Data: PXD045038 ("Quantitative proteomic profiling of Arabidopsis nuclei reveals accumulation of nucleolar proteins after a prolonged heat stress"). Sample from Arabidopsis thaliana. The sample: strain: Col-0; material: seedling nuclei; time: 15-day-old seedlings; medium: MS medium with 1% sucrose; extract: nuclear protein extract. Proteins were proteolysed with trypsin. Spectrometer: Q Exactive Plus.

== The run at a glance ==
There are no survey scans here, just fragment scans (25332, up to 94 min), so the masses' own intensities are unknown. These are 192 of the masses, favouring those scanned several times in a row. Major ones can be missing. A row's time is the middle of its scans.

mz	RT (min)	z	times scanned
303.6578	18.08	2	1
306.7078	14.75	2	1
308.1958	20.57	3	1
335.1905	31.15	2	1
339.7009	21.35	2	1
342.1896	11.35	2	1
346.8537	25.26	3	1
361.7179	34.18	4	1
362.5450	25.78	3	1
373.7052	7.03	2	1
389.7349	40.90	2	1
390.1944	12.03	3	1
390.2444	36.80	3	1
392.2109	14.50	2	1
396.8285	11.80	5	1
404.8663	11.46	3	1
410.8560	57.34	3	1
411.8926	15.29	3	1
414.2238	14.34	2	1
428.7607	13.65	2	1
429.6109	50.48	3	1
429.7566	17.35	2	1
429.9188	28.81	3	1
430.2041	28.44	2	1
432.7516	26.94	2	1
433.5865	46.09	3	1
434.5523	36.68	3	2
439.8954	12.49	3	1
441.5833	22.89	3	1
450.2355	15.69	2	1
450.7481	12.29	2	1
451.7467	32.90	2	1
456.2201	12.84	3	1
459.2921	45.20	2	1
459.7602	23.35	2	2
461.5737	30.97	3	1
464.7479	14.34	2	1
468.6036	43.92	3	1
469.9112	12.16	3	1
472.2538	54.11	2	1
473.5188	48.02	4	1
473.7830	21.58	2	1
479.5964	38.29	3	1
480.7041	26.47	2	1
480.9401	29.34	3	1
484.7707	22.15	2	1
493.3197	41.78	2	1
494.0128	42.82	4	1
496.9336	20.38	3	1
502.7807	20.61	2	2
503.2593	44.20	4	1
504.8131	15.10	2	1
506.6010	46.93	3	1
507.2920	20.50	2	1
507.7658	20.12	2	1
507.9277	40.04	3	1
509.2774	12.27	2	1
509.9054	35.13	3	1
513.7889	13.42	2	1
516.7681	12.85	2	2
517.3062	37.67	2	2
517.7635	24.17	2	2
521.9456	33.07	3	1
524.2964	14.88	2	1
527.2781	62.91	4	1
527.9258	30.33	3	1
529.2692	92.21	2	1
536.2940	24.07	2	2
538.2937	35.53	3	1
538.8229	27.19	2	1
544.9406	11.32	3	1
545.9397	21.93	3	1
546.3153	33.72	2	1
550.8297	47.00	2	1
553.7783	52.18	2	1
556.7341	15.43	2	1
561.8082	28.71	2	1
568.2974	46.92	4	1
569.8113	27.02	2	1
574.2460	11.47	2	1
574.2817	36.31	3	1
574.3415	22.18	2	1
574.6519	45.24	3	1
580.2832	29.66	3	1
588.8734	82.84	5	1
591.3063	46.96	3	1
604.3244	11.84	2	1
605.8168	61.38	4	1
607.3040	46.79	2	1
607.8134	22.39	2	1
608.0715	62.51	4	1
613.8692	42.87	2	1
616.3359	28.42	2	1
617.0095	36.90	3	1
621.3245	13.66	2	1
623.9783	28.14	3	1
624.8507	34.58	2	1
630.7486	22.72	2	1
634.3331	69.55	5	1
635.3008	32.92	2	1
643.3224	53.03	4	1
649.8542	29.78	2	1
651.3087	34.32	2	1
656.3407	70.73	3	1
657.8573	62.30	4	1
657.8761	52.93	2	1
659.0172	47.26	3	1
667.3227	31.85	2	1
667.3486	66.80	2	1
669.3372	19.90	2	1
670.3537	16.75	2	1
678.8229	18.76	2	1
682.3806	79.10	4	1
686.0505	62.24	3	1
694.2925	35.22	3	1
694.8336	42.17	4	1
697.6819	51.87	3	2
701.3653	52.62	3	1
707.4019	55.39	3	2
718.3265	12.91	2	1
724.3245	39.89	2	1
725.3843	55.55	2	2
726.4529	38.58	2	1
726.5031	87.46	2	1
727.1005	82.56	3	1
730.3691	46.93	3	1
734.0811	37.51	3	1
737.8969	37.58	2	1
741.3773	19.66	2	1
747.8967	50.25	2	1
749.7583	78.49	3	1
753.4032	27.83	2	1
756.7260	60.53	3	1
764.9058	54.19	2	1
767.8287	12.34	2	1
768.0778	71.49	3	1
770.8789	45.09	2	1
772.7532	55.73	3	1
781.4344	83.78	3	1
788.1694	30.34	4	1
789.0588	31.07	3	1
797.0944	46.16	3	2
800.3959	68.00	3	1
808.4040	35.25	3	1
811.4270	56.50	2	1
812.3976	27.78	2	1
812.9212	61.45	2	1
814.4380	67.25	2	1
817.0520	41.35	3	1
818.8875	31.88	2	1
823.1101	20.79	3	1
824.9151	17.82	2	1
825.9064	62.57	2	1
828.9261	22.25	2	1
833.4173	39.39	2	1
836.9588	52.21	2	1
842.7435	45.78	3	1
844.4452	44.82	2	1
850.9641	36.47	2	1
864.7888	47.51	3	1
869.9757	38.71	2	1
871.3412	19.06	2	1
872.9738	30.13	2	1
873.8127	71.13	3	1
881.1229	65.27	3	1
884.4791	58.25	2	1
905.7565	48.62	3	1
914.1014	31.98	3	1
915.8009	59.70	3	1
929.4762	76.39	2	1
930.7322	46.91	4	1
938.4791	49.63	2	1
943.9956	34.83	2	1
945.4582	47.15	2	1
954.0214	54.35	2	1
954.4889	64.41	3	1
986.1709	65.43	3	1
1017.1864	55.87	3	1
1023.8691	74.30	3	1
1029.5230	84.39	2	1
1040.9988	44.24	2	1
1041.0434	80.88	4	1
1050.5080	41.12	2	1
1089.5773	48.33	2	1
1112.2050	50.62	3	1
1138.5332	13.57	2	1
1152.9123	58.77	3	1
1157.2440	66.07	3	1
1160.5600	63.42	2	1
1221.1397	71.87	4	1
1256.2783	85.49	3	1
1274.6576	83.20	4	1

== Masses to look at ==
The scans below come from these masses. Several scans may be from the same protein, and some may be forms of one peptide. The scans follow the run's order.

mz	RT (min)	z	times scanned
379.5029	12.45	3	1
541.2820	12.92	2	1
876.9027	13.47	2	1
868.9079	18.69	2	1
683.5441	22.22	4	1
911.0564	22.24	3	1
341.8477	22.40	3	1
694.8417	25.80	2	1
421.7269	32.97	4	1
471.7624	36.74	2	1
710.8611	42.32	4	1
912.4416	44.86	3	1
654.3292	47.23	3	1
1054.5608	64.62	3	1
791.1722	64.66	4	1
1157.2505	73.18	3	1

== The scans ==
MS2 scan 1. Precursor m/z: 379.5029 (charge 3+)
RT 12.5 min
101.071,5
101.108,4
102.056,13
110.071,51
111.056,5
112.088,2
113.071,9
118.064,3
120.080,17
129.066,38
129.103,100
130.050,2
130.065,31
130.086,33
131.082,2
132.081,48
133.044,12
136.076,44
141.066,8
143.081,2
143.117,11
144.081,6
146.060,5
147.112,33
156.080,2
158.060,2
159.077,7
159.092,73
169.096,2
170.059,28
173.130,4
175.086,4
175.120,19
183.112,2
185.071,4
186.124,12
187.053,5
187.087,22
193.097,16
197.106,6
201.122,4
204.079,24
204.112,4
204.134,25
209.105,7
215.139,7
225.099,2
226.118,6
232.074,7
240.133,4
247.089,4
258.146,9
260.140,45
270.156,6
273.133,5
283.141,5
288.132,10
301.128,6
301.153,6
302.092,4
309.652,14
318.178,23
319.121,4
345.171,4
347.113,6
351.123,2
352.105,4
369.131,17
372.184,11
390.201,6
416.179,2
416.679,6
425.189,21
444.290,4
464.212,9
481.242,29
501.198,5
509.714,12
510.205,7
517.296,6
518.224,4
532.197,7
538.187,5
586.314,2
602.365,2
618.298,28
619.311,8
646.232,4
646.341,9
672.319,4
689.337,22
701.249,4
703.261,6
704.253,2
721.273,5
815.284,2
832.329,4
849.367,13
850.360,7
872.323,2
Interpreted peaks: y1 147.112 | y2 204.134 | y3 318.178 | y4 481.242 | y5 618.298 | y5++ 309.652 | y6 689.337 | y6++ 345.171 | y7 849.367 | y7++ 425.189 | y8++ 518.224 | b2 288.132 | y1-H2O 129.103 | y1-NH3 130.086 | y2-H2O 186.124 | y3-NH3 301.153 | y4-NH3 464.212 | y6-NH3 672.319 | y7-NH3 832.329 | y7-NH3++ 416.679 | y8-NH3++ 509.714 | b4-H2O 501.198 | a2 260.140 | int(C(cam)A-CO) 204.079 | int(AH) 209.105 | int(C(cam)A) 232.074 | int(HY-CO) 273.133 | int(HY) 301.128 | int(C(cam)AH) 369.131 | int(C(cam)AHY) 532.197 | immonium K 101.108 | immonium H 110.071 | immonium C(cam) 133.044 | immonium Y 136.076 | immonium W 159.092
Suggested sequence: TWC(cam)AHYNGK (0.99)
Source protein: Pathogenesis-related thaumatin superfamily protein (At2g28790, A0A1P8B068)

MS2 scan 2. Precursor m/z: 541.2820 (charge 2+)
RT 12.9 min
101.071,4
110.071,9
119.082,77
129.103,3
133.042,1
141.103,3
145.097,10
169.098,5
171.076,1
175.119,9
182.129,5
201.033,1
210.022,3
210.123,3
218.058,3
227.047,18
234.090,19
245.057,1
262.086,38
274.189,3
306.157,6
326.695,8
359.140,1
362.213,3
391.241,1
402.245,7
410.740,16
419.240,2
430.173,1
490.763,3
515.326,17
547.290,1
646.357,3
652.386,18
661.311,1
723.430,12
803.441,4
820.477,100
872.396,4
Interpreted peaks: y1 175.119 | y2 274.189 | y3 402.245 | y4 515.326 | y5 652.386 | y5++ 326.695 | y6 723.430 | y6++ 362.213 | y7 820.477 | y7++ 410.740 | y8++ 490.763 | b2 262.086 | b3 359.140 | b4 430.173 | y7-NH3 803.441 | a2 234.090 | int(PA-CO) 141.103 | int(PA) 169.098 | int(PAH) 306.157 | int(PAHL) 419.240 | immonium Q 101.071 | immonium H 110.071 | immonium C(cam) 133.042
Suggested sequence: TC(cam)PAHLQVR (0.99)
Source protein: Pathogenesis-related thaumatin superfamily protein (At2g28790, A0A1P8B068)

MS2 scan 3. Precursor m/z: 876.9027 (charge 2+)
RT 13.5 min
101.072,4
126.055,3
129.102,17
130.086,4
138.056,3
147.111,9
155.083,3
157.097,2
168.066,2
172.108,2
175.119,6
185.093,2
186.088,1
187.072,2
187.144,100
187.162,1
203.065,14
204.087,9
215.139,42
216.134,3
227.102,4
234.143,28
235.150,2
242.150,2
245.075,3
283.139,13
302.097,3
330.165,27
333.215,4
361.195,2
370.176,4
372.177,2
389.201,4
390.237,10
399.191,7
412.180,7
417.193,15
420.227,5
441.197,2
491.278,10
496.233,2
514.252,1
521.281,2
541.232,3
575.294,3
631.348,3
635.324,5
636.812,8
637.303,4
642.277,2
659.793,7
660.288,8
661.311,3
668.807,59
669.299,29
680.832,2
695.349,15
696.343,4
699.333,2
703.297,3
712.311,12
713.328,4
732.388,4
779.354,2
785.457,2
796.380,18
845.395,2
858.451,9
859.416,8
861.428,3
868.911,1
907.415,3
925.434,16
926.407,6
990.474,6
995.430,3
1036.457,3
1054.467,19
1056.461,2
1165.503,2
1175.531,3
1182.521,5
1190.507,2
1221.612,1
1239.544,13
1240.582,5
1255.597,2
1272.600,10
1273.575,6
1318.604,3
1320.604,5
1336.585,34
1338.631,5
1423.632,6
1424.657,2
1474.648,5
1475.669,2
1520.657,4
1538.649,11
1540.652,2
Interpreted peaks: y1 147.111 | y2 234.143 | y3 333.215 | y4 390.237 | y5 491.278 | y7 695.349 | y8 796.380 | y9 925.434 | y10 1054.467 | y11 1182.521 | y12 1239.544 | y13 1336.585 | y13++ 668.807 | y14 1423.632 | y14++ 712.311 | y15 1538.649 | b2 215.139 | b3 330.165 | b4 417.193 | b5 514.252 | b7 699.333 | y1-H2O 129.102 | y1-NH3 130.086 | y2-H2O 216.134 | y8-CH4SO 732.388 | y8-NH3 779.354 | y9-CH4SO 861.428 | y9-H2O 907.415 | y10-CH4SO 990.474 | y10-H2O 1036.457 | y11-NH3 1165.503 | y13-CH4SO 1272.600 | y13-H2O 1318.604 | y13-H2O++ 659.793 | y13-NH3++ 660.288 | y15-H2O 1520.657 | b4-H2O 399.191 | b5-H2O 496.233 | a2 187.144 | a4 389.201 | int(PG) 155.083 | int(GV) 157.097 | int(SP) 185.093 | int(GQ) 186.088 | int(DS) 203.065 | int(PGQ) 283.139 | int(PGQE) 412.180 | immonium Q 101.072
Suggested sequence: TIDSPGQEETGM(ox)TGVSK (0.99)
Source protein: Transcription factor Pur-alpha 1 (PURA1, Q9SKZ1)

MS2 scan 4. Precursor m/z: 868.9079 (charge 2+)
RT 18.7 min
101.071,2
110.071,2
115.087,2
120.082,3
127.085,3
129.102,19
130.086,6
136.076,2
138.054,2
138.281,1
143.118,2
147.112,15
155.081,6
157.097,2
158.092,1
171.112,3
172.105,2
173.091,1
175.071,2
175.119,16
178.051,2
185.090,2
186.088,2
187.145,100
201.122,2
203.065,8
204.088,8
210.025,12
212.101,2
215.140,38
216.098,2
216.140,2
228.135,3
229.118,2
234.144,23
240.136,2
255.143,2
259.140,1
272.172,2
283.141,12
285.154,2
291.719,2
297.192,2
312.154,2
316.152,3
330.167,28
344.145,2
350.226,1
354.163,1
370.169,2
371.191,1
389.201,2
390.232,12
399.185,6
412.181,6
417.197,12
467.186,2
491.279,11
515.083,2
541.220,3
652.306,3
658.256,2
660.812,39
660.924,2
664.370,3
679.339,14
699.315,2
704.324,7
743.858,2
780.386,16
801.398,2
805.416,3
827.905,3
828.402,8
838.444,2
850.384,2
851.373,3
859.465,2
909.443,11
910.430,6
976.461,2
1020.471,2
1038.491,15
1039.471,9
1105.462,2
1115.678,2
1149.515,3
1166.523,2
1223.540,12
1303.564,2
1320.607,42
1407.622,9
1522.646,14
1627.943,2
Compared with scan 3, this peptide measures about 15.99 Da lighter. Shared peaks include that scan's b2, b3, b4, y1, y2, y4 and y5. Moved by the same mass: that scan's y8 to 780.386, y9 to 909.443, y10 to 1038.491, y11 to 1166.523, y12 to 1223.540.
Interpreted peaks: y1 147.112 | y2 234.144 | y4 390.232 | y5 491.279 | y7 679.339 | y8 780.386 | y9 909.443 | y10 1038.491 | y11 1166.523 | y12 1223.540 | y13 1320.607 | y13++ 660.812 | y14 1407.622 | y14++ 704.324 | y15 1522.646 | b2 215.140 | b3 330.167 | b4 417.197 | y1-H2O 129.102 | y1-NH3 130.086 | y10-H2O 1020.471 | y11-NH3 1149.515 | y13-NH3 1303.564 | y13-NH3++ 652.306 | b3-H2O 312.154 | b4-H2O 399.185 | a2 187.145 | a4 389.201 | int(PG-CO) 127.085 | int(PG) 155.081 | int(GV) 157.097 | int(GQ-CO) 158.092 | int(DS-CO) 175.071 | int(SP) 185.090 | int(GQ) 186.088 | int(ID-CO) 201.122 | int(DS) 203.065 | int(ID) 229.118 | int(PGQ) 283.141 | int(IDS) 316.152 | int(SPGQ) 370.169 | int(PGQE) 412.181 | int(PGQEE) 541.220 | immonium Q 101.071
Suggested sequence: TIDSPGQEETGMTGVSK (0.99)
Source protein: Transcription factor Pur-alpha 1 (PURA1, Q9SKZ1)

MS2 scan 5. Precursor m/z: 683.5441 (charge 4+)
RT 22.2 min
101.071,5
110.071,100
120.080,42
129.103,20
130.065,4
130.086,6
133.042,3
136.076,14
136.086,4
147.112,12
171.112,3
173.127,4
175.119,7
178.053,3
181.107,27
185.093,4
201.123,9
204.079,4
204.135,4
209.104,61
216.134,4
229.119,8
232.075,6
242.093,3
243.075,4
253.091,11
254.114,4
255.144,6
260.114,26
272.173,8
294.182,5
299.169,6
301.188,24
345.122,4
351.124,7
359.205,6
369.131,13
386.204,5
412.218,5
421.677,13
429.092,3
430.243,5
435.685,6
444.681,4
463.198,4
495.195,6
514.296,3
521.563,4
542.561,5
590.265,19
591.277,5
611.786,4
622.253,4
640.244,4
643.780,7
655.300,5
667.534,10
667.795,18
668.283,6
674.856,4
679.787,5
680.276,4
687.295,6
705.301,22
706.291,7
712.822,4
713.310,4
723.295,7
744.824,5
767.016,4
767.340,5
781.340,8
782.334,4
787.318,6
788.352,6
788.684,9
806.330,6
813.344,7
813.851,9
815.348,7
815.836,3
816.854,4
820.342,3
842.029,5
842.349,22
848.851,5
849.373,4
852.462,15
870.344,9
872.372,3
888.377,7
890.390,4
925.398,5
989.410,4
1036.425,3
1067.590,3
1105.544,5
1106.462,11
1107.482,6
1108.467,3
Interpreted peaks: y1 175.119 | y2 272.173 | y3 359.205 | y4 430.243 | y5 590.265 | y6 705.301 | y7 842.349 | y7++ 421.677 | y8 989.410 | y8++ 495.195 | y11++ 643.780 | y12++ 687.295 | y13++ 744.824 | y14++ 813.344 | y14+++ 542.561 | y15++ 848.851 | y21+++ 788.352 | b2 209.104 | b3 369.131 | b6 640.244 | b7 787.318 | b8 888.377 | b8++ 444.681 | b10 1106.462 | b12++ 679.787 | b13++ 723.295 | b15++ 815.348 | y2-NH3 255.144 | y8-CH4SO 925.398 | y8-CH4SO++ 463.198 | y11-CH4SO++ 611.786 | y12-CH4SO++ 655.300 | y14-CH4SO++ 781.340 | b3-H2O 351.124 | b8-H2O 870.344 | b8-H2O++ 435.685 | b15-H2O++ 806.330 | a2 181.107 | int(SL-CO) 173.127 | int(PS) 185.093 | int(SL) 201.123 | int(AC(cam)-CO) 204.079 | int(AC(cam)) 232.075 | int(HD) 253.091 | int(C(cam)PS) 345.122 | immonium H 110.071 | immonium F 120.080 | immonium C(cam) 133.042 | y21+++ isotope 788.684 | y14++ isotope 813.851
Suggested sequence: HAC(cam)PSSFTFAHDSPSLM(ox)HDC(cam)ASPR (0.99)
Source protein: Pathogenesis-related thaumatin superfamily protein (At2g28790, A0A1P8B068)

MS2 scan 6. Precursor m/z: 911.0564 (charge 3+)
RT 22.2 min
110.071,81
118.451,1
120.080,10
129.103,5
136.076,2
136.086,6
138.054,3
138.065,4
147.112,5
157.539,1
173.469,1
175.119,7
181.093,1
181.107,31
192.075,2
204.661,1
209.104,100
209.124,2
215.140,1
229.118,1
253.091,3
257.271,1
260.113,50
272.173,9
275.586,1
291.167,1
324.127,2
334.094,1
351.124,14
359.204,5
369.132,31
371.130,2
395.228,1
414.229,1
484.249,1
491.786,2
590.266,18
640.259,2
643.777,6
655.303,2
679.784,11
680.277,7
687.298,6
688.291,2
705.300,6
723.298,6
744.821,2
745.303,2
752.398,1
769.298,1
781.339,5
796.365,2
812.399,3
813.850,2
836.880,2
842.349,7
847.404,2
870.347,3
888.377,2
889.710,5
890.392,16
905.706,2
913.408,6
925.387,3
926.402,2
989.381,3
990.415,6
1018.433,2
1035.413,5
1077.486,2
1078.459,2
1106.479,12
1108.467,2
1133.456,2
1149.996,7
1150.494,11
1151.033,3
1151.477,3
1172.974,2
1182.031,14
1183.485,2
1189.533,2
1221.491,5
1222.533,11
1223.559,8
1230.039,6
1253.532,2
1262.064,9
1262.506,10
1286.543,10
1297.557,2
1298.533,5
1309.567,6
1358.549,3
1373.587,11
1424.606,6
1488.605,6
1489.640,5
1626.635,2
Same neutral mass as scan 5, at another charge and at about the same time. The peaks in common include that scan's y2, y3, y5, y6, y7, y11++, y12++ and y13++.
Interpreted peaks: y1 175.119 | y2 272.173 | y3 359.204 | y5 590.266 | y6 705.300 | y7 842.349 | y8 989.381 | y11 1286.543 | y11++ 643.777 | y12 1373.587 | y12++ 687.298 | y13 1488.605 | y13++ 744.821 | y21++ 1182.031 | y23++ 1297.557 | b2 209.104 | b3 369.132 | b6 640.259 | b8 888.377 | b10 1106.479 | b12 1358.549 | b12++ 679.784 | b13++ 723.298 | b20++ 1151.477 | y12-CH4SO++ 655.303 | y16-H2O++ 913.408 | y22-NH3++ 1253.532 | b3-H2O 351.124 | b7-H2O 769.298 | b8-H2O 870.347 | b22-H2O++ 1221.491 | a2 181.107 | int(HD) 253.091 | immonium H 110.071 | immonium F 120.080
Suggested sequence: HAC(cam)PSSFTFAHDSPSLM(ox)HDC(cam)ASPR (0.99)
Source protein: Pathogenesis-related thaumatin superfamily protein (At2g28790, A0A1P8B068)

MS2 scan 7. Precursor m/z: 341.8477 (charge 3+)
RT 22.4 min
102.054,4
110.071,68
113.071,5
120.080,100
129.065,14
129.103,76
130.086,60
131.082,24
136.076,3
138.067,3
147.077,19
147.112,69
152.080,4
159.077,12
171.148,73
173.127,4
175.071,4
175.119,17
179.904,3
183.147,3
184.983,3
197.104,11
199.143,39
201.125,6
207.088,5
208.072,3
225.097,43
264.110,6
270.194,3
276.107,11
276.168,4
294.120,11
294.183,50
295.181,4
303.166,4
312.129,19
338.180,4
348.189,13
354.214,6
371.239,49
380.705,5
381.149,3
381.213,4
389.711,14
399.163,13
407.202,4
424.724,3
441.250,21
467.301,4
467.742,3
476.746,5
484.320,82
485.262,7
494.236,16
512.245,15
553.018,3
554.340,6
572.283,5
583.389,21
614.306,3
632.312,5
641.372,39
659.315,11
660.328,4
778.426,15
Interpreted peaks: y1 147.112 | y2 294.183 | y3 441.250 | y4 554.340 | y5 641.372 | y6 778.426 | y6++ 389.711 | y8++ 476.746 | b2 159.077 | y1-H2O 129.103 | y1-NH3 130.086 | y6-H2O++ 380.705 | y7-NH3++ 424.724 | y8-H2O++ 467.742 | a2 131.082 | int(SS-CO) 147.077 | int(SL-CO) 173.127 | int(SS) 175.071 | int(SH-CO) 197.104 | int(SL) 201.125 | int(SH-H2O) 207.088 | int(SH) 225.097 | int(SSH-H2O) 294.120 | int(SSH) 312.129 | int(SLF) 348.189 | int(SSHS) 399.163 | immonium H 110.071 | immonium F 120.080
Suggested sequence: ASSHSLFFK (0.99)
Source protein: Pathogenesis-related thaumatin superfamily protein (At2g28790, A0A1P8B068)

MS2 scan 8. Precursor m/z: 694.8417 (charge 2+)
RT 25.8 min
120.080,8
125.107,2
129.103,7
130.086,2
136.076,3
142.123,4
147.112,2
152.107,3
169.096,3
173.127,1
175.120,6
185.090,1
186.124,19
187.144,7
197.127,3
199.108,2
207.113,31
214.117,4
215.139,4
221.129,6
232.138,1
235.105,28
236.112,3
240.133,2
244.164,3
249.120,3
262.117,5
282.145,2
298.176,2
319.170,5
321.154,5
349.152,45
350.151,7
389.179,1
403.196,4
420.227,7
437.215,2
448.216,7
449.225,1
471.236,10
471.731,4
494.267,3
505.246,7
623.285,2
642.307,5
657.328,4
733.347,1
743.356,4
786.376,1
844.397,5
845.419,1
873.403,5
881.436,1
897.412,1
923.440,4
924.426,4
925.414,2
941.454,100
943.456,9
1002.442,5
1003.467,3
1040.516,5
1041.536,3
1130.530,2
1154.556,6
Interpreted peaks: y1 175.120 | y2 232.138 | y3 319.170 | y4 505.246 | y5 642.307 | y6 743.356 | y7 844.397 | y8 941.454 | y8++ 471.236 | y9 1040.516 | y10 1154.556 | b2 235.105 | b3 349.152 | b4 448.216 | y8-H2O 923.440 | y8-NH3 924.426 | a2 207.113 | a3 321.154 | int(NV-CO) 186.124 | int(VP) 197.127 | int(PT) 199.108 | int(NV) 214.117 | int(FN) 262.117 | int(VPT) 298.176 | int(PTTHW) 623.285 | immonium F 120.080
Suggested sequence: SFNVPTTHWSGR (0.99)
Source protein: Pathogenesis-related thaumatin superfamily protein (At2g28790, A0A1P8B068)
Likely also present: LTTFEDDEKESEYGYVR, 3+, precursor 694.32. Ions: b2 215.139 | y4 494.267 | y5 657.328 | y6 786.376 | y7 873.403 | y8 1002.442

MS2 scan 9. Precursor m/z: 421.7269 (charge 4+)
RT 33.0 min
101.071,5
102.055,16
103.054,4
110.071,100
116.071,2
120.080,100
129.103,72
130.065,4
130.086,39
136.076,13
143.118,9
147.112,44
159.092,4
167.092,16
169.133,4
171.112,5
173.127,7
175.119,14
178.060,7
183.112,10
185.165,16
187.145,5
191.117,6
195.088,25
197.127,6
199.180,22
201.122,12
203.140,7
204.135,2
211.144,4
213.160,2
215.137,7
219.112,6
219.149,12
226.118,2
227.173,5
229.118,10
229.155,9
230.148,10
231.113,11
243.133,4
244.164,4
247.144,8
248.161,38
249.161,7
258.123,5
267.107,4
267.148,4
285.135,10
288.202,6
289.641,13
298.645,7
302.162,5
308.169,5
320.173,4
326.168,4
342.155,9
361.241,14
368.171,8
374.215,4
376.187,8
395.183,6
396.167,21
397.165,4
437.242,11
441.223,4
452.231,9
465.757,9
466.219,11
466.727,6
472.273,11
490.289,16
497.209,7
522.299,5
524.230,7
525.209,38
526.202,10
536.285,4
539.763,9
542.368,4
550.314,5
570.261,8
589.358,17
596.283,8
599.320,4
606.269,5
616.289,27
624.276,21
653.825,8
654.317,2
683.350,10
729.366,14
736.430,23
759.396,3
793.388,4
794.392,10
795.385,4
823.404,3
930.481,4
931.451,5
Interpreted peaks: y1 147.112 | y2 248.161 | y3 361.241 | y4 490.289 | y5 589.358 | y6 736.430 | y7++ 437.242 | y8++ 465.757 | y9++ 522.299 | y1-H2O 129.103 | y1-NH3 130.086 | y2-H2O 230.148 | y2-NH3++ 116.071 | y4-H2O 472.273 | b2-H2O 258.123 | b3-H2O 395.183 | b3-NH3 396.167 | b4-H2O 524.230 | b4-NH3 525.209 | b5-NH3 624.276 | b7-NH3 794.392 | b8-NH3 931.451 | b9-NH3++ 539.763 | a1 101.071 | int(IG-CO) 143.118 | int(GH-CO) 167.092 | int(IG) 171.112 | int(VI-CO) 185.165 | int(GH) 195.088 | int(EV-CO) 201.122 | int(VI) 213.160 | int(FV-CO) 219.149 | int(EV) 229.118 | int(EI) 243.133 | int(FV) 247.144 | int(FH) 285.135 | int(GHF) 342.155 | int(FVE) 376.187 | int(GHFV) 441.223 | immonium E 102.055 | immonium H 110.071 | immonium F 120.080
Suggested sequence: QFHEVIGHFVEITK (0.99)
Source protein: Transcription factor Pur-alpha 1 (PURA1, Q9SKZ1)

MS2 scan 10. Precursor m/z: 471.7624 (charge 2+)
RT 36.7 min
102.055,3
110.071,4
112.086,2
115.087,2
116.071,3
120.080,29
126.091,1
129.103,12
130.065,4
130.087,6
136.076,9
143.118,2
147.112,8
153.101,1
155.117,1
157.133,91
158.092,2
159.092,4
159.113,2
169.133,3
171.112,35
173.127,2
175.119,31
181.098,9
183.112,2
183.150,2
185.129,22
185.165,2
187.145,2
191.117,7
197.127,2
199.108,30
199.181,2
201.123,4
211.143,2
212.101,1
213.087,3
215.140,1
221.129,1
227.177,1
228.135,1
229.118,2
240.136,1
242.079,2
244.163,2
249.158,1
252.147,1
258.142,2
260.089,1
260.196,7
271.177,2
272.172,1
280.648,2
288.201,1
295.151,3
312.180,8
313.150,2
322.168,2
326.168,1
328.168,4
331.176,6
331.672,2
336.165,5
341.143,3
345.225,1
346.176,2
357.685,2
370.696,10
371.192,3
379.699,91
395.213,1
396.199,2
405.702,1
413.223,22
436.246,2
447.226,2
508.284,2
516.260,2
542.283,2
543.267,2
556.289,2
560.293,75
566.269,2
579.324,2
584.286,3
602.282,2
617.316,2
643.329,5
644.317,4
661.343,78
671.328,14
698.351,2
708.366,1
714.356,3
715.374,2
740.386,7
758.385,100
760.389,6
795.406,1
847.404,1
Interpreted peaks: y1 175.119 | y2 312.180 | y3 413.223 | y4 560.293 | y4++ 280.648 | y5 661.343 | y5++ 331.176 | y6 758.385 | y6++ 379.699 | y7++ 436.246 | b2 185.129 | y1-NH3 158.092 | y2-NH3 295.151 | y3-H2O 395.213 | y3-NH3 396.199 | y4-H2O 542.283 | y4-NH3 543.267 | y5-H2O 643.329 | y5-NH3 644.317 | y5-H2O++ 322.168 | y6-H2O 740.386 | y6-H2O++ 370.696 | y6-NH3++ 371.192 | a2 157.133 | int(PT-CO) 171.112 | int(PT-H2O) 181.098 | int(LP-CO) 183.150 | int(PT) 199.108 | int(LP) 211.143 | int(PTF-H2O) 328.168 | int(PTF) 346.176 | int(PTFT) 447.226 | int(PTFTH) 584.286 | immonium H 110.071 | immonium R-NH3 112.086 | immonium F 120.080
Suggested sequence: ALPTFTHR (0.99)
Source protein: Pathogenesis-related thaumatin superfamily protein (At2g28790, A0A1P8B068)

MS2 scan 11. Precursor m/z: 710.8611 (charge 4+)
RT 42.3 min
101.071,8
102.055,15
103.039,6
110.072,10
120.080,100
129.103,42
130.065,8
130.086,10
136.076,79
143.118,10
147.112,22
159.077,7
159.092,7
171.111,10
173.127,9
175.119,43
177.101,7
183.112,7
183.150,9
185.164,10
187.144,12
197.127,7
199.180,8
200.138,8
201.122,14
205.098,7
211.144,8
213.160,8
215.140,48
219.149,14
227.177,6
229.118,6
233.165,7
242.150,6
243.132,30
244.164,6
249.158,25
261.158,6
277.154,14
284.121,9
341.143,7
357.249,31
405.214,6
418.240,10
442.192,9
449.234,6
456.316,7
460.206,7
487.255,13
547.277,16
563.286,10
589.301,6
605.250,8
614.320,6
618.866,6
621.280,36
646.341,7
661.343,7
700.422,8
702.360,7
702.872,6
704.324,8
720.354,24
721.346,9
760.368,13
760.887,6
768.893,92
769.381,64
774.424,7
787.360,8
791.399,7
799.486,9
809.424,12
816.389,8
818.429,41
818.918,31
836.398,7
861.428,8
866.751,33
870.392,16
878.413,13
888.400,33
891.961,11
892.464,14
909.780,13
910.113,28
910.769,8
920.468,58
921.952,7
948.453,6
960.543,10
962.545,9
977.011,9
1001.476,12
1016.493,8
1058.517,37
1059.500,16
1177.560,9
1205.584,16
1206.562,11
Interpreted peaks: no ion series assigned
Suggested sequence: none found

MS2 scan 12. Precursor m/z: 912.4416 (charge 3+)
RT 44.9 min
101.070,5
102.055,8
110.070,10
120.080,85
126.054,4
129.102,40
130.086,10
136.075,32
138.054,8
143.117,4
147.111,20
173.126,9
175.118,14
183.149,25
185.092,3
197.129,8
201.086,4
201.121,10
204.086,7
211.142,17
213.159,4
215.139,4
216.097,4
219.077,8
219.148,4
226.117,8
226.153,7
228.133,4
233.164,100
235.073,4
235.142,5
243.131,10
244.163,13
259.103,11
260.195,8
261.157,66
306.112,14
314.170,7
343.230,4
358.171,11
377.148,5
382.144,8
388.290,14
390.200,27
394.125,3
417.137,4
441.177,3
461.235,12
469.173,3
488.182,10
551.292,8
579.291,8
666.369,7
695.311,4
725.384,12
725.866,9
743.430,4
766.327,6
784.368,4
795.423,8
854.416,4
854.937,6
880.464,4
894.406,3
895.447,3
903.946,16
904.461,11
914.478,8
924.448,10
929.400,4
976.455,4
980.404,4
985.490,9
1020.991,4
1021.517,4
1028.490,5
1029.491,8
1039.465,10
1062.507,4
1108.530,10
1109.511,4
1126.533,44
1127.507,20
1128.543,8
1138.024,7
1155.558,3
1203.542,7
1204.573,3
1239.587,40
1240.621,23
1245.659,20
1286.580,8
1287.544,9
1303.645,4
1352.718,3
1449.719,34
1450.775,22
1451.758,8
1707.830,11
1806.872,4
Interpreted peaks: y1 147.111 | y2 260.195 | y3 388.290 | y5 666.369 | y6 795.423 | y7 924.448 | y9 1126.533 | y10 1239.587 | y11 1352.718 | y12 1449.719 | y12++ 725.384 | y15 1707.830 | y15++ 854.416 | y16 1806.872 | y16++ 903.946 | y17++ 985.490 | y18++ 1020.991 | y20++ 1138.024 | b2 261.157 | b3 390.200 | b4 461.235 | b6 695.311 | b7 766.327 | b8 929.400 | b9 1028.490 | b12 1286.580 | y1-H2O 129.102 | y1-NH3 130.086 | y9-H2O 1108.530 | y9-NH3 1109.511 | y16-NH3++ 895.447 | a2 233.164 | int(LS-CO) 173.126 | int(PI-CO) 183.149 | int(EA) 201.086 | int(LS) 201.121 | int(PI) 211.142 | int(LE-CO) 215.139 | int(M(ox)A) 219.077 | int(SM(ox)) 235.073 | int(LE) 243.131 | int(SGN) 259.103 | int(ASM(ox)) 306.112 | int(LEA) 314.170 | int(VSGN) 358.171 | int(ASM(ox)A) 377.148 | int(SM(ox)AY) 469.173 | immonium E 102.055 | immonium F 120.080 | immonium Y 136.075
Suggested sequence: FLEASM(ox)AYVSGNPILSDEEYDKLK (0.99)
Source protein: PGR5-like protein 1B, chloroplastic (PGRL1B, Q8GYC7)

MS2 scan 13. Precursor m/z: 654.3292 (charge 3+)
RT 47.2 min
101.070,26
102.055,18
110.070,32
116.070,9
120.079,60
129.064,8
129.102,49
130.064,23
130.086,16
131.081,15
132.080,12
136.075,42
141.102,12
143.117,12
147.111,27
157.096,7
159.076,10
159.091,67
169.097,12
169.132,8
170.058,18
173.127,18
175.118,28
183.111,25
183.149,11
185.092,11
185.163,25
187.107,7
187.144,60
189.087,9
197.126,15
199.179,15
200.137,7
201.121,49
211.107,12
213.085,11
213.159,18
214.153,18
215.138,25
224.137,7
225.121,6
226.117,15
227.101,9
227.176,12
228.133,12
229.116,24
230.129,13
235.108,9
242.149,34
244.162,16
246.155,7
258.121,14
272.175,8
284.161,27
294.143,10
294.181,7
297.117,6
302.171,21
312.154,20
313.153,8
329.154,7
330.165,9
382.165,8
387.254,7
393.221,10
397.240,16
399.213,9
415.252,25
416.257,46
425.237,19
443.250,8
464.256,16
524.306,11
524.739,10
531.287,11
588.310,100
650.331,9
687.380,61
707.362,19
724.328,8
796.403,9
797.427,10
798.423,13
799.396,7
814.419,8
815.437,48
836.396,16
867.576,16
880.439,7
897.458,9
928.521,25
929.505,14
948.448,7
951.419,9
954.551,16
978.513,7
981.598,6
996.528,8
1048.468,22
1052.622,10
Interpreted peaks: y1 175.118 | y3 393.221 | y4 464.256 | y5 650.331 | y6 707.362 | y7 836.396 | y8 951.419 | y9 1048.468 | y9++ 524.739 | y14++ 724.328 | b2 189.087 | b3 302.171 | b4 415.252 | b3-H2O 284.161 | b4-H2O 397.240 | a4 387.254 | int(PAG) 226.117 | immonium E 102.055 | immonium F 120.079 | immonium W 159.091
Suggested sequence: STIIVPAGSSPDEGWAAFR (0.99)
Source protein: Transcription factor Pur-alpha 1 (PURA1, Q9SKZ1)

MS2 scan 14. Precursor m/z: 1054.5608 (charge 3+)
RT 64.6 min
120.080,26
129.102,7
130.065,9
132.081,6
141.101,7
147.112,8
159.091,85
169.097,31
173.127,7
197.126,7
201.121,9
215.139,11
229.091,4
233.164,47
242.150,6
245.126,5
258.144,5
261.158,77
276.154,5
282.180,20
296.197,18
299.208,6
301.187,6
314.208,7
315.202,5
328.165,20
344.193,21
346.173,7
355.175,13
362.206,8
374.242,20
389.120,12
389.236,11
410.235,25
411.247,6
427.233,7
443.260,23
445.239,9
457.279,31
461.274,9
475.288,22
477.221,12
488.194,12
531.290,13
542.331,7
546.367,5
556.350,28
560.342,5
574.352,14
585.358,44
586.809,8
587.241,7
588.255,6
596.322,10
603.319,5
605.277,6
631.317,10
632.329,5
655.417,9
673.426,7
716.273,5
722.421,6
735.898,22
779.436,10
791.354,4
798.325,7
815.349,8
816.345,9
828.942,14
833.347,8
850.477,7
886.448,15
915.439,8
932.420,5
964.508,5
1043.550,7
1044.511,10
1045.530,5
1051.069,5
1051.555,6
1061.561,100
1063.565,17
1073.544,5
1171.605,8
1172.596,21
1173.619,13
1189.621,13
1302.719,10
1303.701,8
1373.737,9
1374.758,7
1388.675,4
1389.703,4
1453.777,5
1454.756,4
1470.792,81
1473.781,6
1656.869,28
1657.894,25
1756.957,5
Interpreted peaks: y1 147.112 | y2 276.154 | y3 389.236 | y5 585.358 | y6 722.421 | y7 779.436 | y8 850.477 | y9 964.508 | y10++ 531.290 | y11 1189.621 | y12 1302.719 | y13 1373.737 | y14 1470.792 | y14++ 735.898 | y15 1656.869 | y15++ 828.942 | y19++ 1051.069 | b2 261.158 | b3 374.242 | b4 475.288 | b5 574.352 | b6 673.426 | b9 1061.561 | y1-H2O 129.102 | y2-H2O 258.144 | y2-NH3++ 130.065 | y11-H2O 1171.605 | y11-NH3 1172.596 | y11-NH3++ 586.809 | y14-NH3 1453.777 | b4-H2O 457.279 | b5-H2O 556.350 | b6-H2O 655.417 | b9-H2O 1043.550 | b9-NH3 1044.511 | b12-H2O 1388.675 | b12-NH3 1389.703 | a2 233.164 | int(PA-CO) 141.101 | int(PA) 169.097 | int(TV-CO) 173.127 | int(PV) 197.126 | int(TV) 201.121 | int(LT) 215.139 | int(NN) 229.091 | int(IQ) 242.150 | int(PF) 245.126 | int(PAI) 282.180 | int(LTV-H2O) 296.197 | int(LTV) 314.208 | int(PFT-H2O) 328.165 | int(FLT-H2O) 344.193 | int(PFT) 346.173 | int(WPA) 355.175 | int(FLT) 362.206 | int(NNC(cam)) 389.120 | int(PAIQ) 410.235 | int(PFTV) 445.239 | int(FLTV) 461.274 | int(PNAGH) 477.221 | int(PFTVW) 631.317 | immonium F 120.080 | immonium W 159.091
Suggested sequence: LFLTVVNNC(cam)PFTVWPAIQPNAGHPVLEK (0.99)
Source protein: Pathogenesis-related thaumatin superfamily protein (At2g28790, A0A1P8B068)

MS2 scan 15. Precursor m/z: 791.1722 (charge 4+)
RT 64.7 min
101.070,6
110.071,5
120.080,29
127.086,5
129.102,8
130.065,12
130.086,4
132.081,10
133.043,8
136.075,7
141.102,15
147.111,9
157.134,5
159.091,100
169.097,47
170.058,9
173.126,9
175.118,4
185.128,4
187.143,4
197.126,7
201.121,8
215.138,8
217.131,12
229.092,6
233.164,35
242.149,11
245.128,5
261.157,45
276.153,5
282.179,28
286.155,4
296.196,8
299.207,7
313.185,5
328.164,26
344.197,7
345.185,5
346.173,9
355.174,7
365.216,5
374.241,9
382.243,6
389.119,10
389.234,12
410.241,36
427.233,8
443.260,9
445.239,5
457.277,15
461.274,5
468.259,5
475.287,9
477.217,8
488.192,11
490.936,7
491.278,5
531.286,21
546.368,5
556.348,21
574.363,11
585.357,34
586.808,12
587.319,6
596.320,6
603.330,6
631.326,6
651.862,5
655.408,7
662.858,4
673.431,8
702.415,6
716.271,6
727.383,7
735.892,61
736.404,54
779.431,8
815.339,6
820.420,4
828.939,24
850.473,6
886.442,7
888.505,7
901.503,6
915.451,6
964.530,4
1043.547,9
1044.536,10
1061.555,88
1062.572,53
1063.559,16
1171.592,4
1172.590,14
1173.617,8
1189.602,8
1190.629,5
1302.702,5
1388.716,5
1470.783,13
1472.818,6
Same neutral mass as scan 14, at another charge and at about the same time. The peaks in common include scan 14's y5, y7, y8, y10++, y12, y14, y14++ and y15++.
Interpreted peaks: y1 147.111 | y2 276.153 | y3 389.234 | y5 585.357 | y7 779.431 | y8 850.473 | y10++ 531.286 | y12 1302.702 | y12++ 651.862 | y14 1470.783 | y14++ 735.892 | y14+++ 490.936 | y15++ 828.939 | b2 261.157 | b3 374.241 | b4 475.287 | b5 574.363 | b6 673.431 | b8 901.503 | y1-H2O 129.102 | y1-NH3 130.086 | y2-NH3++ 130.065 | y10-H2O 1043.547 | y10-NH3 1044.536 | y11-NH3 1172.590 | y11-NH3++ 586.808 | y14-NH3++ 727.383 | y15-NH3++ 820.420 | b4-H2O 457.277 | b5-H2O 556.348 | b6-H2O 655.408 | a2 233.164 | int(PA-CO) 141.102 | int(AI-CO) 157.134 | int(PA) 169.097 | int(TV-CO) 173.126 | int(AI) 185.128 | int(LT-CO) 187.143 | int(PV) 197.126 | int(TV) 201.121 | int(LT) 215.138 | int(PF-CO) 217.131 | int(NN) 229.092 | int(IQ) 242.149 | int(PF) 245.128 | int(PAI) 282.179 | int(VW) 286.155 | int(VVN) 313.185 | int(PFT-H2O) 328.164 | int(PFT) 346.173 | int(WPA) 355.174 | int(NNC(cam)) 389.119 | int(PFTV) 445.239 | int(FLTV) 461.274 | int(WPAI) 468.259 | int(PNAGH) 477.217 | immonium Q 101.070 | immonium H 110.071 | immonium F 120.080 | immonium C(cam) 133.043 | immonium W 159.091
Suggested sequence: LFLTVVNNC(cam)PFTVWPAIQPNAGHPVLEK (0.99)
Source protein: Pathogenesis-related thaumatin superfamily protein (At2g28790, A0A1P8B068)

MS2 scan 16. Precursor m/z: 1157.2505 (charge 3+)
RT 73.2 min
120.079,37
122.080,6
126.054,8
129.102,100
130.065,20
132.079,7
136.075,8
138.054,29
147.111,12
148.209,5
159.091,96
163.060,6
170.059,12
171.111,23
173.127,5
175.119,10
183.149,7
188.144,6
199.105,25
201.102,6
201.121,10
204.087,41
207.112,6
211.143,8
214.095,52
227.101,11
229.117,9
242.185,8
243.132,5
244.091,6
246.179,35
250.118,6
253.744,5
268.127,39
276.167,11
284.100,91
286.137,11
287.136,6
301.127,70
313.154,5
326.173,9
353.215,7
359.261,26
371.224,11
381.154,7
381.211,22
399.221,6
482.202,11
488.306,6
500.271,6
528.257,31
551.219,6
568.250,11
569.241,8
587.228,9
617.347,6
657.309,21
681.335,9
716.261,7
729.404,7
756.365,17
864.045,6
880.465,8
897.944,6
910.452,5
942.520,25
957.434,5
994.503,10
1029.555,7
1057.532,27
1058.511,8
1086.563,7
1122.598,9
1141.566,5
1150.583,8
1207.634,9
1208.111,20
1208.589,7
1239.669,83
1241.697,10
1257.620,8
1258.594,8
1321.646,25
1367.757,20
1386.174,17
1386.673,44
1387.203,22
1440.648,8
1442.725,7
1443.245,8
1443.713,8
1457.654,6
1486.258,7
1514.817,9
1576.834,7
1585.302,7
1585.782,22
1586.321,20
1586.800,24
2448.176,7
Interpreted peaks: y2 246.179 | y3 359.261 | y4 488.306 | y5 617.347 | y8 942.520 | y9 1029.555 | y11 1239.669 | y12 1367.757 | y13 1514.817 | y21++ 1207.634 | y23++ 1321.646 | y24++ 1386.174 | y25++ 1442.725 | y26++ 1486.258 | y28++ 1585.302 | b2 301.127 | b8 957.434 | y20-NH3++ 1141.566 | b2-NH3 284.100 | b3-NH3 381.154 | b4-NH3 482.202 | b5-H2O 568.250 | b5-NH3 569.241 | b6-H2O 681.335 | int(PTS-H2O) 268.127 | int(PTS) 286.137 | int(ELK-H2O) 353.215 | int(ELK) 371.224 | int(PTSI) 399.221 | int(EELK) 500.271 | int(PTSIEE) 657.309 | immonium F 120.079 | immonium W 159.091 | y24++ isotope 1386.673
Suggested sequence: WNPTSIEEVDENEVEALFKPLSPEVEELKV (0.99)
Source protein: 3-hydroxyisobutyryl-CoA hydrolase-like protein 3, mitochondrial (At4g13360, Q9T0K7)

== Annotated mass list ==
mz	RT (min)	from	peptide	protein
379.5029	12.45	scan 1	TWC(cam)AHYNGK	Pathogenesis-related thaumatin superfamily protein (A0A1P8B068)
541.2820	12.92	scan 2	TC(cam)PAHLQVR	Pathogenesis-related thaumatin superfamily protein (A0A1P8B068)
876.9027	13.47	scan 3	TIDSPGQEETGM(ox)TGVSK	PURA1
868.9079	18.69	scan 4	TIDSPGQEETGMTGVSK	PURA1
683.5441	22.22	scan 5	HAC(cam)PSSFTFAHDSPSLM(ox)HDC(cam)ASPR	Pathogenesis-related thaumatin superfamily protein (A0A1P8B068)
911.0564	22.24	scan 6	HAC(cam)PSSFTFAHDSPSLM(ox)HDC(cam)ASPR	Pathogenesis-related thaumatin superfamily protein (A0A1P8B068)
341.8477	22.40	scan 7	ASSHSLFFK	Pathogenesis-related thaumatin superfamily protein (A0A1P8B068)
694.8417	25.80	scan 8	SFNVPTTHWSGR	Pathogenesis-related thaumatin superfamily protein (A0A1P8B068)
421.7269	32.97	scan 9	QFHEVIGHFVEITK	PURA1
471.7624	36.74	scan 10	ALPTFTHR	Pathogenesis-related thaumatin superfamily protein (A0A1P8B068)
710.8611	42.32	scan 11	unknown	-
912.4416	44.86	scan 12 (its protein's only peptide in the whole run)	FLEASM(ox)AYVSGNPILSDEEYDKLK	PGRL1B (rests on one peptide)
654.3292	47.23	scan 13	STIIVPAGSSPDEGWAAFR	PURA1
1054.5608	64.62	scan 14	LFLTVVNNC(cam)PFTVWPAIQPNAGHPVLEK	Pathogenesis-related thaumatin superfamily protein (A0A1P8B068)
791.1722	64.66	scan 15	LFLTVVNNC(cam)PFTVWPAIQPNAGHPVLEK	Pathogenesis-related thaumatin superfamily protein (A0A1P8B068)
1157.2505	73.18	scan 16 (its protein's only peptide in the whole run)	WNPTSIEEVDENEVEALFKPLSPEVEELKV	At4g13360 (rests on one peptide)

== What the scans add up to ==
- Scans 1, 2, 5, 6, 7, 8, 10, 14 and 15: 7 peptides of Pathogenesis-related thaumatin superfamily protein (At2g28790, A0A1P8B068). These scans cover residues 52-79, 83-102, 107-115, 191-199 and 234-266 of its 274 residues.
- Scans 3, 4, 9 and 13: 3 peptides of Transcription factor Pur-alpha 1 (PURA1, Q9SKZ1). These scans cover residues 131-149, 204-220 and 264-277 of its 296 residues.